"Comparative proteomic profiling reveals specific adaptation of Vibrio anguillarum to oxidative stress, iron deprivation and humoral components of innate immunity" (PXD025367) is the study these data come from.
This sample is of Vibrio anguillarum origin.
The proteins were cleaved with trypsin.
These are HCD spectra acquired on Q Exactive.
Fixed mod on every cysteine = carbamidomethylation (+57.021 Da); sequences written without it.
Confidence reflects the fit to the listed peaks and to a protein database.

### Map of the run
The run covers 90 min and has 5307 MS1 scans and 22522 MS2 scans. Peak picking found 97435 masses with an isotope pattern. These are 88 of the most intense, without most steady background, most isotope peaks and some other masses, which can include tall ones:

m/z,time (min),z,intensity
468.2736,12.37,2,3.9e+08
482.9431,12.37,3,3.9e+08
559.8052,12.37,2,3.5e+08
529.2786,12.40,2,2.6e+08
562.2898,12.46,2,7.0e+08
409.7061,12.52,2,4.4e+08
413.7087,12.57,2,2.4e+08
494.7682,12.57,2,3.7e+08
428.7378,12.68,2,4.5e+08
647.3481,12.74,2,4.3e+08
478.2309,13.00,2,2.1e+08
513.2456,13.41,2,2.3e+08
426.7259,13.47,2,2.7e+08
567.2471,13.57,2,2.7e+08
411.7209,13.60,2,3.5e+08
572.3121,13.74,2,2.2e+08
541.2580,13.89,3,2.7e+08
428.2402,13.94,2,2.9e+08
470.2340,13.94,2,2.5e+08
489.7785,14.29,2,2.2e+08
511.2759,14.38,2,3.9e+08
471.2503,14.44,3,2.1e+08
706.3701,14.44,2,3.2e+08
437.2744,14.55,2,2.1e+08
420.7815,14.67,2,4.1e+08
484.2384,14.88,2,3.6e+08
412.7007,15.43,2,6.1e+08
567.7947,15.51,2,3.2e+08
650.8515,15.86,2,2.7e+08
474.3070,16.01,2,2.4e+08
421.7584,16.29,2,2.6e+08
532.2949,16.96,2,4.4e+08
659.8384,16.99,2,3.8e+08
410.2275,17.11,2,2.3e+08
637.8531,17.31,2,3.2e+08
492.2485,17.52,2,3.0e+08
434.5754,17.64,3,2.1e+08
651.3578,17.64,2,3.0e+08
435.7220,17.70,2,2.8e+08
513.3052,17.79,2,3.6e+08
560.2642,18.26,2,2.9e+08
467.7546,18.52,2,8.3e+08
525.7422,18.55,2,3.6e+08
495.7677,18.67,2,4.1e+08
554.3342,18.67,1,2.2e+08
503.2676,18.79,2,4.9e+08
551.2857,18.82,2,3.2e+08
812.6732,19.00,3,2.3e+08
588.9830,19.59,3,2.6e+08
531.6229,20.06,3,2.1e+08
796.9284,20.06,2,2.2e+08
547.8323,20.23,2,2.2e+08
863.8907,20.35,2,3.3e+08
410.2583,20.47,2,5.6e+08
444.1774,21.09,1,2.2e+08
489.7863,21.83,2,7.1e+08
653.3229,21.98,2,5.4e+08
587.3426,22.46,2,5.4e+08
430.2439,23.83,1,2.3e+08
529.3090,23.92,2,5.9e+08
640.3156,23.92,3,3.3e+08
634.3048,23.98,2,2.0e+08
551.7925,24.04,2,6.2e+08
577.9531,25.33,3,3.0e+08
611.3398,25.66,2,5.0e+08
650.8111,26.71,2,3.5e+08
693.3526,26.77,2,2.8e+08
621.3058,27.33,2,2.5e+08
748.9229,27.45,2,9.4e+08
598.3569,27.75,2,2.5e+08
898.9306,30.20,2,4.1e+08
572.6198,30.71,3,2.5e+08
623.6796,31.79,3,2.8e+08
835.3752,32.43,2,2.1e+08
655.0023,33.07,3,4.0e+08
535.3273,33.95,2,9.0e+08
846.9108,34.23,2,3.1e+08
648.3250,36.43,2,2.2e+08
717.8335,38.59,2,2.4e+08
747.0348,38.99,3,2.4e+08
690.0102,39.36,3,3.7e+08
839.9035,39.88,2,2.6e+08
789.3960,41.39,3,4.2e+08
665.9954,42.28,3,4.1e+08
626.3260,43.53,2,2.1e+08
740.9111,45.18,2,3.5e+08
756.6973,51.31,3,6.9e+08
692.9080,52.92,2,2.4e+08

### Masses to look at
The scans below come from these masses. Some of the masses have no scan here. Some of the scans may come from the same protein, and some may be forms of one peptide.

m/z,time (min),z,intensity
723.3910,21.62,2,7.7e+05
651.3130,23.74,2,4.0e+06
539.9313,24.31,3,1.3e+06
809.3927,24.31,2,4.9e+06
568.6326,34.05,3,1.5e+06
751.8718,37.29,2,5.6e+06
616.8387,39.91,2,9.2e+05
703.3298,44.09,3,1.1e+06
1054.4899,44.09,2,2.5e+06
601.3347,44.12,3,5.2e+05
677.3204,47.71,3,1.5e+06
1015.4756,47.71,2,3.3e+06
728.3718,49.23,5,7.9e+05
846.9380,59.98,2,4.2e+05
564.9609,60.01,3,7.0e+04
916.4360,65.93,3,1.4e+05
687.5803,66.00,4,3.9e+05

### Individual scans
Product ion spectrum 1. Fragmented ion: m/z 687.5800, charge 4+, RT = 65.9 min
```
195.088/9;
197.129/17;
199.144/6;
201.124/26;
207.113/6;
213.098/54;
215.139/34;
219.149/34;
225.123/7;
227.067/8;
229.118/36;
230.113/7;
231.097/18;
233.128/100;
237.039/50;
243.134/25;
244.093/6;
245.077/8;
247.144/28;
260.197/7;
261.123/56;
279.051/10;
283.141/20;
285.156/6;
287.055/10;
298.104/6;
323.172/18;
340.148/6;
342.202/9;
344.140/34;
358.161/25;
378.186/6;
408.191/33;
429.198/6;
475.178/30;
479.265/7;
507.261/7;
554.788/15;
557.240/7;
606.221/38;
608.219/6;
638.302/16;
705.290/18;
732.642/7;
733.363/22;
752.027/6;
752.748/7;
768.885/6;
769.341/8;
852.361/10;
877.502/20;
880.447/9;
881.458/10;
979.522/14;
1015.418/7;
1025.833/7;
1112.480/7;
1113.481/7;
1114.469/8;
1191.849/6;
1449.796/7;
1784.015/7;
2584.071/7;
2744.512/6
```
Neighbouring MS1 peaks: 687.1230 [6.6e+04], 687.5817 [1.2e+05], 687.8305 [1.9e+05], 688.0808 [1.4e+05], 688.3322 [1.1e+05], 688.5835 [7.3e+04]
Ion assignments:
- y2, 213.098
- y3, 344.140
- y4, 475.178
- y5, 606.221
- y6, 705.290
- y7, 852.361
- y8, 1015.418
- y9, 1112.480
- b8, 880.447
- b9, 979.522
- b10(2+), 554.788
- b13(2+), 733.363
- b14(2+), 768.885
- y2-H2O, 195.088
- VEL internal, 342.202
- LED internal, 358.161
- FVM internal, 378.186
- PYF internal, 408.191
- LEDA internal, 429.198
- VPYF internal, 507.261
- PYFVM internal, 638.302
- PYFVMM internal, 769.341
- y9 M+1, 1113.481
Best match: AKDDHTLVVELEDAVPYFVMMMGH
Estimated probability: 99%
Source protein: Oligopeptide ABC transporter substrate-binding protein OppA (EAY07_03510, A0AAW4ACH6)

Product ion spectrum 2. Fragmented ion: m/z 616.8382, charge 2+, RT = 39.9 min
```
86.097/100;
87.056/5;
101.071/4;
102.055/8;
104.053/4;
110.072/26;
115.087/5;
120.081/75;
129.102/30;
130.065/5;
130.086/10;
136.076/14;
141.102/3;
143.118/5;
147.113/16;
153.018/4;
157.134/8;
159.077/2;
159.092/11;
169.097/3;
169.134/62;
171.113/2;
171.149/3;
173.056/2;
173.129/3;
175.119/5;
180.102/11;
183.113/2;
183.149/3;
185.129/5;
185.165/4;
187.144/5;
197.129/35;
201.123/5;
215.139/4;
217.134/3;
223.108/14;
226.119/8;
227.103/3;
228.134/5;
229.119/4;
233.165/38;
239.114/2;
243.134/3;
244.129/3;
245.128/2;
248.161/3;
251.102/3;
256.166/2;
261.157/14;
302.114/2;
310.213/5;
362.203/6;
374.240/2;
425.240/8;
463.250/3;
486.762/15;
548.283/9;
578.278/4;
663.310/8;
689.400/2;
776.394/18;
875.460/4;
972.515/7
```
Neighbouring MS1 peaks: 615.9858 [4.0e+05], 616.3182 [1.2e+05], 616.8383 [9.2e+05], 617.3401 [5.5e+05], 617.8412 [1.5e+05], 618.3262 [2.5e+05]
Ion assignments:
- y1, 147.113
- y3, 362.203
- y4, 548.283
- y5, 663.310
- y6, 776.394
- y7, 875.460
- y8(2+), 486.762
- b2, 261.157
- b8, 972.515
- y1-H2O, 129.102
- y1-NH3, 130.086
- y2-NH3, 244.129
- a2, 233.165
- PV-CO internal, 169.134
- PV internal, 197.129
- ID-CO internal, 201.123
- ID internal, 229.119
- DW internal, 302.114
- LPV internal, 310.213
- PVID internal, 425.240
- immonium L/I, 86.097
- immonium N, 87.056
- immonium F, 120.081
- immonium W, 159.092
Best match: FLPVIDWTNK
Estimated probability: 99%
Source protein: Phosphoadenosine 5'-phosphosulfate reductase (cysH, A0AAW4ANS2)

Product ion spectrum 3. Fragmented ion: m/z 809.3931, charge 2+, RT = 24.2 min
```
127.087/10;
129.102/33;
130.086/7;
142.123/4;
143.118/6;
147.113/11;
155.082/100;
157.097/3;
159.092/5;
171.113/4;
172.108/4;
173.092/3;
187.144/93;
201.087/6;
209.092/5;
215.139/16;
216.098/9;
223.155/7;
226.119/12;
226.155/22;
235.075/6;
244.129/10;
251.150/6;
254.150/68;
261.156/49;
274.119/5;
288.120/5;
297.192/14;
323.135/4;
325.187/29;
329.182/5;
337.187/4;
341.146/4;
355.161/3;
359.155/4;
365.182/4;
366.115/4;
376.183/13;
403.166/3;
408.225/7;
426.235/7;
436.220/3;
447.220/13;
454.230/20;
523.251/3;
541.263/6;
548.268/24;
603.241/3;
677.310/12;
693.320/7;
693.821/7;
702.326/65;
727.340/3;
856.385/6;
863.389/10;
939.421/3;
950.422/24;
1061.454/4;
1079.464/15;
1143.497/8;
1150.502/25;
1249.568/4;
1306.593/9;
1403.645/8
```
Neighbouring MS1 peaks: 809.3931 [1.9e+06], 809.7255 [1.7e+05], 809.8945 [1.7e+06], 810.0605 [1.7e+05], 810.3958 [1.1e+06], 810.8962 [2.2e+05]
Ion assignments:
- y1, 147.113
- y2, 261.156
- y3, 376.183
- y4, 447.220
- y5, 548.268
- y6, 677.310
- y7, 863.389
- y8, 950.422
- y9, 1079.464
- y10, 1150.502
- y11, 1249.568
- y12, 1306.593
- y13, 1403.645
- y13(2+), 702.326
- b2, 215.139
- y1-H2O, 129.102
- y1-NH3, 130.086
- y2-NH3, 244.129
- y3-NH3, 359.155
- y9-H2O, 1061.454
- y13-H2O(2+), 693.320
- a2, 187.144
- PG-CO internal, 127.087
- VA-CO internal, 143.118
- PG internal, 155.082
- GV internal, 157.097
- VA internal, 171.113
- TA internal, 173.092
- AE internal, 201.087
- PGV internal, 254.150
- SW internal, 274.119
- AES internal, 288.120
- PGVA internal, 325.187
- PGVAE internal, 454.230
- PGVAES internal, 541.263
- immonium W, 159.092
- y13-H2O(2+) M+1, 693.821
Best match: TIPGVAESWETADNK
Estimated probability: 99%
Source protein: Oligopeptide ABC transporter substrate-binding protein OppA (EAY07_03510, A0AAW4ACH6)

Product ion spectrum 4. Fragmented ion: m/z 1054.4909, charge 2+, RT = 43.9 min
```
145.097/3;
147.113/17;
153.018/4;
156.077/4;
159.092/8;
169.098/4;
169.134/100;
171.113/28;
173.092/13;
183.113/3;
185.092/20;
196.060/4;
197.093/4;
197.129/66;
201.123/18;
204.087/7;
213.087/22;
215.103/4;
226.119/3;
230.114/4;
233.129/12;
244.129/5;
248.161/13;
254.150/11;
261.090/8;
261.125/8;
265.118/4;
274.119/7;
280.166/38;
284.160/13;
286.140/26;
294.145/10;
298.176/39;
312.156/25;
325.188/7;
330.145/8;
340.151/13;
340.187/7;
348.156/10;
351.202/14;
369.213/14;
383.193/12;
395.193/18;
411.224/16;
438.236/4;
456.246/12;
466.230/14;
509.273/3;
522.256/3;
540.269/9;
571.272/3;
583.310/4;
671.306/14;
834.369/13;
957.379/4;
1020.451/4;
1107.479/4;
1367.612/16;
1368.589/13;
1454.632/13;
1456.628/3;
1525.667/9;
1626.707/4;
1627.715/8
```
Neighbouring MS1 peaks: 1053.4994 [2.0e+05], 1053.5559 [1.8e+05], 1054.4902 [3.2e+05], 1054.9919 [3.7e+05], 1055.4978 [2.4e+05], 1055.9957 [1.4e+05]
Ion assignments:
- y1, 147.113
- y2, 248.161
- y3, 411.224
- y4, 540.269
- y5, 671.306
- y6, 834.369
- y7, 1020.451
- y8, 1107.479
- y11, 1454.632
- y12, 1525.667
- y13, 1626.707
- b2, 171.113
- b3, 286.140
- b4, 383.193
- b6, 583.310
- y4-H2O, 522.256
- PVT-H2O internal, 280.166
- PVT internal, 298.176
- VDP internal, 312.156
- SPY-H2O internal, 330.145
- SPY internal, 348.156
- PVTA internal, 369.213
- PVTAS internal, 456.246
- immonium W, 159.092
Best match: AVDPVTASPYSWYMEYTK
Estimated probability: 99%
Source protein: Oligopeptide ABC transporter substrate-binding protein OppA (EAY07_03510, A0AAW4ACH6)

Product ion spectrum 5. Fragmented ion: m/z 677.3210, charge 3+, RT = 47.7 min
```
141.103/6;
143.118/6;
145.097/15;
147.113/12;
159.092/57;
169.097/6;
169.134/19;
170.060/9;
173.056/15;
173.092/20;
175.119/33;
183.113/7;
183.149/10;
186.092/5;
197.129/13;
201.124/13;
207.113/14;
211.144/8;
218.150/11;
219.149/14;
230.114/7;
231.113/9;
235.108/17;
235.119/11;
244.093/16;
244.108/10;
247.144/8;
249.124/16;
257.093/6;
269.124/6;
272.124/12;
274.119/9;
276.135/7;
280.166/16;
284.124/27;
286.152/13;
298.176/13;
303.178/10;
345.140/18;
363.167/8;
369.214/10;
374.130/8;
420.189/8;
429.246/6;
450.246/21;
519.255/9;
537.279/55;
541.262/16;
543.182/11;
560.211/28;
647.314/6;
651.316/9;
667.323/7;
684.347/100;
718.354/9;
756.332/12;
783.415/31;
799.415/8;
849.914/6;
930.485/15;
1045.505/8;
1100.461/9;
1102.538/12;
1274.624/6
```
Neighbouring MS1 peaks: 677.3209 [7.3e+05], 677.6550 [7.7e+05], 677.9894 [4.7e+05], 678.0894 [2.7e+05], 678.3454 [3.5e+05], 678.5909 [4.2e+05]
Ion assignments:
- y1, 175.119
- y2, 303.178
- y3, 450.246
- y4, 537.279
- y5, 684.347
- y6, 783.415
- y7, 930.485
- y8, 1045.505
- y9, 1102.538
- y11, 1274.624
- b2, 274.119
- b5, 560.211
- b7, 756.332
- b11, 1100.461
- y2-NH3, 286.152
- y5-NH3, 667.323
- b5-NH3, 543.182
- TA-CO internal, 145.097
- PV-CO internal, 169.134
- GD internal, 173.056
- TA internal, 173.092
- VT-H2O internal, 183.113
- PV internal, 197.129
- VT internal, 201.124
- FS-CO internal, 207.113
- FV-CO internal, 219.149
- TAG internal, 230.114
- FS internal, 235.108
- AGD internal, 244.093
- FV internal, 247.144
- FQ internal, 276.135
- PVT-H2O internal, 280.166
- PVT internal, 298.176
- TAGD internal, 345.140
- SFQ internal, 363.167
- PVTA internal, 369.214
- SNGD internal, 374.130
- PVTAGD internal, 541.262
- immonium W, 159.092
Best match: WSNGDPVTAGDFVFSFQR
Estimated probability: 99%
Source protein: Oligopeptide ABC transporter substrate-binding protein OppA (EAY07_03510, A0AAW4ACH6)

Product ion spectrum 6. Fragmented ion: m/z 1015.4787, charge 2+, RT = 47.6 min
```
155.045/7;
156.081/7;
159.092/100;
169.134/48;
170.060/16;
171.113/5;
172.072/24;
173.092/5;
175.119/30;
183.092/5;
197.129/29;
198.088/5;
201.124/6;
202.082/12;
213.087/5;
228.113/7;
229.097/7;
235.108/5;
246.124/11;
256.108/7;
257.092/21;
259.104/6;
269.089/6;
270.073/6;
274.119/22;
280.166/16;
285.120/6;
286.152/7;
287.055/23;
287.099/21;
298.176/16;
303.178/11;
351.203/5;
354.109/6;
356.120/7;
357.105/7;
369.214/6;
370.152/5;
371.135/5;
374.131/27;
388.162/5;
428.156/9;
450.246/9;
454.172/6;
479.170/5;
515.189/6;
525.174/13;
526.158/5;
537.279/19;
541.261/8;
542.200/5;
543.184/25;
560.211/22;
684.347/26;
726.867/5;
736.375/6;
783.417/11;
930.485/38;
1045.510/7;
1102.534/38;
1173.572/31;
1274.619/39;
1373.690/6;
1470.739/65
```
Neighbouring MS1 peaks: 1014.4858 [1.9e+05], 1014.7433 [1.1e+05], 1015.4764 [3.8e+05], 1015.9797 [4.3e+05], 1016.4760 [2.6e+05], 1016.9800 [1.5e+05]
Same neutral mass as scan 5, at another charge and at about the same time. The peaks in common include scan 5's y3, y4, y5, y6, y7, y8, y9 and y11.
Ion assignments:
- y1, 175.119
- y2, 303.178
- y3, 450.246
- y4, 537.279
- y5, 684.347
- y6, 783.417
- y7, 930.485
- y8, 1045.510
- y9, 1102.534
- y10, 1173.572
- y11, 1274.619
- y12, 1373.690
- y13, 1470.739
- b2, 274.119
- b3, 388.162
- b5, 560.211
- y2-NH3, 286.152
- y13-H2O(2+), 726.867
- b2-H2O, 256.108
- b3-H2O, 370.152
- b3-NH3, 371.135
- b4-NH3, 428.156
- b5-H2O, 542.200
- b5-NH3, 543.184
- a2, 246.124
- PV-CO internal, 169.134
- NG internal, 172.072
- TA internal, 173.092
- PV internal, 197.129
- VT internal, 201.124
- SN internal, 202.082
- DP internal, 213.087
- FS internal, 235.108
- SNG internal, 259.104
- PVT-H2O internal, 280.166
- NGD internal, 287.099
- PVT internal, 298.176
- PVTA internal, 369.214
- SNGD internal, 374.131
- PVTAGD internal, 541.261
- immonium W, 159.092
Best match: WSNGDPVTAGDFVFSFQR
Estimated probability: 99%
Source protein: Oligopeptide ABC transporter substrate-binding protein OppA (EAY07_03510, A0AAW4ACH6)

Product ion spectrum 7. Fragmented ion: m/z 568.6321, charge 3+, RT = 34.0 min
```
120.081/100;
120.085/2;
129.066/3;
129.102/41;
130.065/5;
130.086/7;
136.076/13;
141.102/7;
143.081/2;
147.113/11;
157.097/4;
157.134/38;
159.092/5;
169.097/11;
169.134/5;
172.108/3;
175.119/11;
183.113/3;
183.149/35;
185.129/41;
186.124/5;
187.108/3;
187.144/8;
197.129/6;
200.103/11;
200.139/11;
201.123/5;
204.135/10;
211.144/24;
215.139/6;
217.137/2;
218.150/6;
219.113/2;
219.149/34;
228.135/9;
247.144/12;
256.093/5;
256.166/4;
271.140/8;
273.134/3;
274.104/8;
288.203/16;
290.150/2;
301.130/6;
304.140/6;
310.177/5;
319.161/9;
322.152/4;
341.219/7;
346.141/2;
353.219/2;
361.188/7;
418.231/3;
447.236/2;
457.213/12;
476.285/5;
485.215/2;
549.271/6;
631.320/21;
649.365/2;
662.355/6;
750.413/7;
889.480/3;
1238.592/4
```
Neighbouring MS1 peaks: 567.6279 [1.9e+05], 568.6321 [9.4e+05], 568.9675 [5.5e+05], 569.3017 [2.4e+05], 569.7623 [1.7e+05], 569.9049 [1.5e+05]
Ion assignments:
- y1, 147.113
- y2, 310.177
- y3, 447.236
- y5, 631.320
- y10, 1238.592
- b2, 185.129
- b3, 256.166
- b4, 353.219
- y1-H2O, 129.102
- y1-NH3, 130.086
- a2, 157.134
- PSH-H2O internal, 304.140
- PSH internal, 322.152
- PIMD internal, 457.213
- PSHY internal, 485.215
- immonium F, 120.081
- immonium Y, 136.076
Best match: LAAPIMDFTLPSHYK
Estimated probability: 85%
Source protein: Beta-ketoacyl-ACP synthase (EAY07_03615, A0AAW4AFA6)

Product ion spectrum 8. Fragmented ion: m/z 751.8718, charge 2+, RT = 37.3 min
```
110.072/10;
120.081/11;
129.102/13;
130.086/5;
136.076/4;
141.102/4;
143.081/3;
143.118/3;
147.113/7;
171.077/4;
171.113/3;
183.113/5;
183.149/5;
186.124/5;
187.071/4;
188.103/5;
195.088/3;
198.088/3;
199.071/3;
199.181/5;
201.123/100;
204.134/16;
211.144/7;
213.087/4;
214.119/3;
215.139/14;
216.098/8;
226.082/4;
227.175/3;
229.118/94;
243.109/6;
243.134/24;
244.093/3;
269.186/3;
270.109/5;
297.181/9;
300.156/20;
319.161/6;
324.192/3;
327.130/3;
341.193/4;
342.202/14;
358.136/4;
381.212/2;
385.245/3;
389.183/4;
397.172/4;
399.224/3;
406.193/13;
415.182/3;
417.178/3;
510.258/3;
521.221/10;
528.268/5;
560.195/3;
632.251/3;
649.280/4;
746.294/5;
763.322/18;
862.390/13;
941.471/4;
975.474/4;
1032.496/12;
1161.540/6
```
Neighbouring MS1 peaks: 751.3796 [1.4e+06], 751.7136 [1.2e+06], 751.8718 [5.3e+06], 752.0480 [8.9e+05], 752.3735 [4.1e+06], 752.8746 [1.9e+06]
Ion assignments:
- y1, 147.113
- y2, 204.134
- y3, 319.161
- y4, 406.193
- y5, 521.221
- y6, 649.280
- y7, 763.322
- y8, 862.390
- y9, 975.474
- y10, 1032.496
- y11, 1161.540
- b2, 229.118
- b3, 342.202
- b5, 528.268
- y1-H2O, 129.102
- y1-NH3, 130.086
- y2-H2O, 186.124
- y6-NH3, 632.251
- y7-NH3, 746.294
- b3-H2O, 324.192
- b5-H2O, 510.258
- a2, 201.123
- GL-CO internal, 143.118
- GL internal, 171.113
- EG internal, 187.071
- LL-CO internal, 199.181
- VN internal, 214.119
- LE-CO internal, 215.139
- QD-CO internal, 216.098
- LL internal, 227.175
- NQ internal, 243.109
- LE internal, 243.134
- QD internal, 244.093
- LEG internal, 300.156
- NQD internal, 358.136
- EGLV internal, 399.224
Best match: DLLEGLVNQDSDGK
Estimated probability: 99%
Source protein: Oligopeptide ABC transporter substrate-binding protein OppA (EAY07_03510, A0AAW4ACH6)

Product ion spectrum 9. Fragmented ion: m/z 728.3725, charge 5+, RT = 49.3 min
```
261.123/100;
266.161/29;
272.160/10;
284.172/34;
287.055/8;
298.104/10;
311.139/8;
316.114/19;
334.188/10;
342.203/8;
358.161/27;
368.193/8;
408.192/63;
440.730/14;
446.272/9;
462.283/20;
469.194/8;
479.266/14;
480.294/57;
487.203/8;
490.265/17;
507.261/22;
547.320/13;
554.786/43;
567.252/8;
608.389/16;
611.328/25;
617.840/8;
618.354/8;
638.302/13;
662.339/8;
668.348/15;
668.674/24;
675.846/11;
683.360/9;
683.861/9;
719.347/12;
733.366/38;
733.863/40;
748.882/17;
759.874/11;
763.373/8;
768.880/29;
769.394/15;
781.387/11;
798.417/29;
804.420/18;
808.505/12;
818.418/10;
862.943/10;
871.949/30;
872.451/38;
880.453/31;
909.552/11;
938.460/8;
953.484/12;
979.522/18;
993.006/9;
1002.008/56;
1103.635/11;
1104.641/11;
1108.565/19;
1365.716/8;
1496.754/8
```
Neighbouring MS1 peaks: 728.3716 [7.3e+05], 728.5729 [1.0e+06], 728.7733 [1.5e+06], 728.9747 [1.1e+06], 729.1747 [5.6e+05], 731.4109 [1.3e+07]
Relative to scan 1, this peptide measures about 890.54 Da heavier. The peaks in common include scan 1's b8, b9, b10(2+), b13(2+) and b14(2+). Moved by the same mass: scan 1's y2 to 1103.635 (y10 here), y4 to 1365.716 (y12 here), y5 to 1496.754 (y13 here).
Ion assignments:
- y2, 284.172
- y4, 480.294
- y5, 608.389
- y7, 808.505
- y8, 909.552
- y10, 1103.635
- y11(2+), 617.840
- y12, 1365.716
- y12(2+), 683.360
- y13, 1496.754
- y13(2+), 748.882
- y14(2+), 798.417
- y15(2+), 871.949
- y16(2+), 953.484
- y17(2+), 1002.008
- b5, 567.252
- b7, 781.387
- b8, 880.453
- b8(2+), 440.730
- b9, 979.522
- b9(2+), 490.265
- b10, 1108.565
- b10(2+), 554.786
- b11(2+), 611.328
- b12(2+), 675.846
- b13(2+), 733.366
- b14(2+), 768.880
- b15(2+), 818.418
- y2-H2O, 266.161
- y4-H2O, 462.283
- y8-H2O(2+), 446.272
- y15-H2O(2+), 862.943
- y17-H2O(2+), 993.006
- b14-H2O(2+), 759.874
- PY internal, 261.123
- EDA-H2O internal, 298.104
- YF internal, 311.139
- EDA internal, 316.114
- PVH internal, 334.188
- VEL internal, 342.203
- LED internal, 358.161
- PYF internal, 408.192
- ELED internal, 487.203
- VPYF internal, 507.261
- PYFVM internal, 638.302
- y12(2+) M+1, 683.861
- b13(2+) M+1, 733.863
- y15(2+) M+1, 872.451
- y10 M+1, 1104.641
Best match: AKDDHTLVVELEDAVPYFVMMMGHTTVKPVHK
Estimated probability: 99%
Source protein: Oligopeptide ABC transporter substrate-binding protein OppA (EAY07_03510, A0AAW4ACH6)

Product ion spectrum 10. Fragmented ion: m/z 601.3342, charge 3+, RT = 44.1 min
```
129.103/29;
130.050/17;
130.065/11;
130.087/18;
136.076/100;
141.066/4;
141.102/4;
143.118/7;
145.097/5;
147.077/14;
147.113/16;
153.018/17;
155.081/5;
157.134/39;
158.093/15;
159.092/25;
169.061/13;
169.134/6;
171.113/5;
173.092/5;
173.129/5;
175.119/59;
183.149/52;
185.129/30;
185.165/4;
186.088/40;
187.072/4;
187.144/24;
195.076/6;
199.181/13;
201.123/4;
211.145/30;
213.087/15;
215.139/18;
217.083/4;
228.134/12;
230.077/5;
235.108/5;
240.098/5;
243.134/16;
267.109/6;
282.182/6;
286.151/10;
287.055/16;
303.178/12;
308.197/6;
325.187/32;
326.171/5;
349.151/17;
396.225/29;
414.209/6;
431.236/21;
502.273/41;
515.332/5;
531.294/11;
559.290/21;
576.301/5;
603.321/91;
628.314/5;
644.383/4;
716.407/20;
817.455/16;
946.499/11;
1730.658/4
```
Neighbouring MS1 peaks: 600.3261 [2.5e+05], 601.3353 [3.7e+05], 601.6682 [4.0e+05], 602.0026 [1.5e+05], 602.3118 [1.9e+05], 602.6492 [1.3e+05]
Ion assignments:
- y1, 175.119
- y2, 303.178
- y3, 431.236
- y4, 502.273
- y5, 603.321
- y6, 716.407
- y7, 817.455
- y8, 946.499
- b2, 185.129
- b3, 282.182
- y1-NH3, 158.093
- y2-NH3, 286.151
- y3-NH3, 414.209
- a2, 157.134
- TA-CO internal, 145.097
- TA-H2O internal, 155.081
- TA internal, 173.092
- PL-CO internal, 183.149
- NA internal, 186.088
- TL-CO internal, 187.144
- PL internal, 211.145
- TL internal, 215.139
- LN internal, 228.134
- AY internal, 235.108
- LE internal, 243.134
- PLN internal, 325.187
- NAY internal, 349.151
- APLN internal, 396.225
- PLNAY internal, 559.290
- immonium Y, 136.076
Best match: LAPLNAYLETLTAQQR
Estimated probability: 99%
Source protein: Phosphoadenosine 5'-phosphosulfate reductase (cysH, A0AAW4ANS2)

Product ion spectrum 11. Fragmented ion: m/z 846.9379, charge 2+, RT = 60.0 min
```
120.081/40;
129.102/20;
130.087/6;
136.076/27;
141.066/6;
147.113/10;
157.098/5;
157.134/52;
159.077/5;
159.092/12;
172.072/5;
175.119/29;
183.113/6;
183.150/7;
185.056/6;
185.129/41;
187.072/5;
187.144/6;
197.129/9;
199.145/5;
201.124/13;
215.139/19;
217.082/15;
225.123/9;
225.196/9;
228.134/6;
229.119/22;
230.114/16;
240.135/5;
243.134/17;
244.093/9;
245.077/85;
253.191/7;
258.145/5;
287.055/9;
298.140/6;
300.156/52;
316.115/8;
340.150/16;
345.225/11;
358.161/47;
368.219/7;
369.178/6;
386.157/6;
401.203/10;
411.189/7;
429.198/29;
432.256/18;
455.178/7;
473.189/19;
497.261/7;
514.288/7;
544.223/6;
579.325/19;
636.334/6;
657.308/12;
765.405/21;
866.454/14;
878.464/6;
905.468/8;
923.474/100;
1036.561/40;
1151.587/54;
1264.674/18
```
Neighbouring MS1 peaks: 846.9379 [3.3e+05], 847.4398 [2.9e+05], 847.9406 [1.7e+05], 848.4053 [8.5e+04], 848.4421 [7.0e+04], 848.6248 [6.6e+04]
Ion assignments:
- y1, 175.119
- y3, 345.225
- y4, 432.256
- y5, 579.325
- y6, 765.405
- y7, 866.454
- y8, 923.474
- y9, 1036.561
- y10, 1151.587
- y11, 1264.674
- b2, 185.129
- b3, 300.156
- b4, 429.198
- b6, 657.308
- y8-H2O, 905.468
- b4-H2O, 411.189
- a2, 157.134
- a4, 401.203
- GT-H2O internal, 141.066
- GT internal, 159.077
- LD-CO internal, 201.124
- EL-CO internal, 215.139
- DE-CO internal, 217.082
- EL-H2O internal, 225.123
- LD internal, 229.119
- SGL-H2O internal, 240.135
- EL internal, 243.134
- DE internal, 245.077
- SGL internal, 258.145
- LDE-H2O internal, 340.150
- LDE internal, 358.161
- DELD internal, 473.189
- immonium F, 120.081
- immonium W, 159.092
Best match: ALDELDIGTWFSGLR
Estimated probability: 99%
Source protein: Phosphoadenosine 5'-phosphosulfate reductase (cysH, A0AAW4ANS2)

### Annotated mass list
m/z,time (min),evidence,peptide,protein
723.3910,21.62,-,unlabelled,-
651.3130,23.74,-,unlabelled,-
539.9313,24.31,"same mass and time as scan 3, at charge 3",TIPGVAESWETADNK,Oligopeptide ABC transporter substrate-binding protein OppA (A0AAW4ACH6)
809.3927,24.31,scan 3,TIPGVAESWETADNK,Oligopeptide ABC transporter substrate-binding protein OppA (A0AAW4ACH6)
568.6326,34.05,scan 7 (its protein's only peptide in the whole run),LAAPIMDFTLPSHYK,Beta-ketoacyl-ACP synthase (A0AAW4AFA6) (rests on one peptide)
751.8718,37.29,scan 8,DLLEGLVNQDSDGK,Oligopeptide ABC transporter substrate-binding protein OppA (A0AAW4ACH6)
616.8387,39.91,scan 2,FLPVIDWTNK,cysH
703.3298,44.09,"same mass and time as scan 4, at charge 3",AVDPVTASPYSWYMEYTK,Oligopeptide ABC transporter substrate-binding protein OppA (A0AAW4ACH6)
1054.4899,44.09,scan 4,AVDPVTASPYSWYMEYTK,Oligopeptide ABC transporter substrate-binding protein OppA (A0AAW4ACH6)
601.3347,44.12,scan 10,LAPLNAYLETLTAQQR,cysH
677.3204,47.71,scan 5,WSNGDPVTAGDFVFSFQR,Oligopeptide ABC transporter substrate-binding protein OppA (A0AAW4ACH6)
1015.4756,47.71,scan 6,WSNGDPVTAGDFVFSFQR,Oligopeptide ABC transporter substrate-binding protein OppA (A0AAW4ACH6)
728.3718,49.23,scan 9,AKDDHTLVVELEDAVPYFVMMMGHTTVKPVHK,Oligopeptide ABC transporter substrate-binding protein OppA (A0AAW4ACH6)
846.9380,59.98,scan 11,ALDELDIGTWFSGLR,cysH
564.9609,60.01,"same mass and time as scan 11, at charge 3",ALDELDIGTWFSGLR,cysH
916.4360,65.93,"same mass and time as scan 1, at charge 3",AKDDHTLVVELEDAVPYFVMMMGH,Oligopeptide ABC transporter substrate-binding protein OppA (A0AAW4ACH6)
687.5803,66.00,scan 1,AKDDHTLVVELEDAVPYFVMMMGH,Oligopeptide ABC transporter substrate-binding protein OppA (A0AAW4ACH6)

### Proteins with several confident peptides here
- Scans 1, 3, 4, 5, 6, 8 and 9: 6 peptides of Oligopeptide ABC transporter substrate-binding protein OppA (EAY07_03510, A0AAW4ACH6). These scans cover residues 80-108, 120-155 and 176-207 of its 554 residues.
- Scans 2, 10 and 11: 3 peptides of Phosphoadenosine 5'-phosphosulfate reductase (cysH, A0AAW4ANS2). These scans cover residues 25-40, 147-161 and 183-192 of its 250 residues.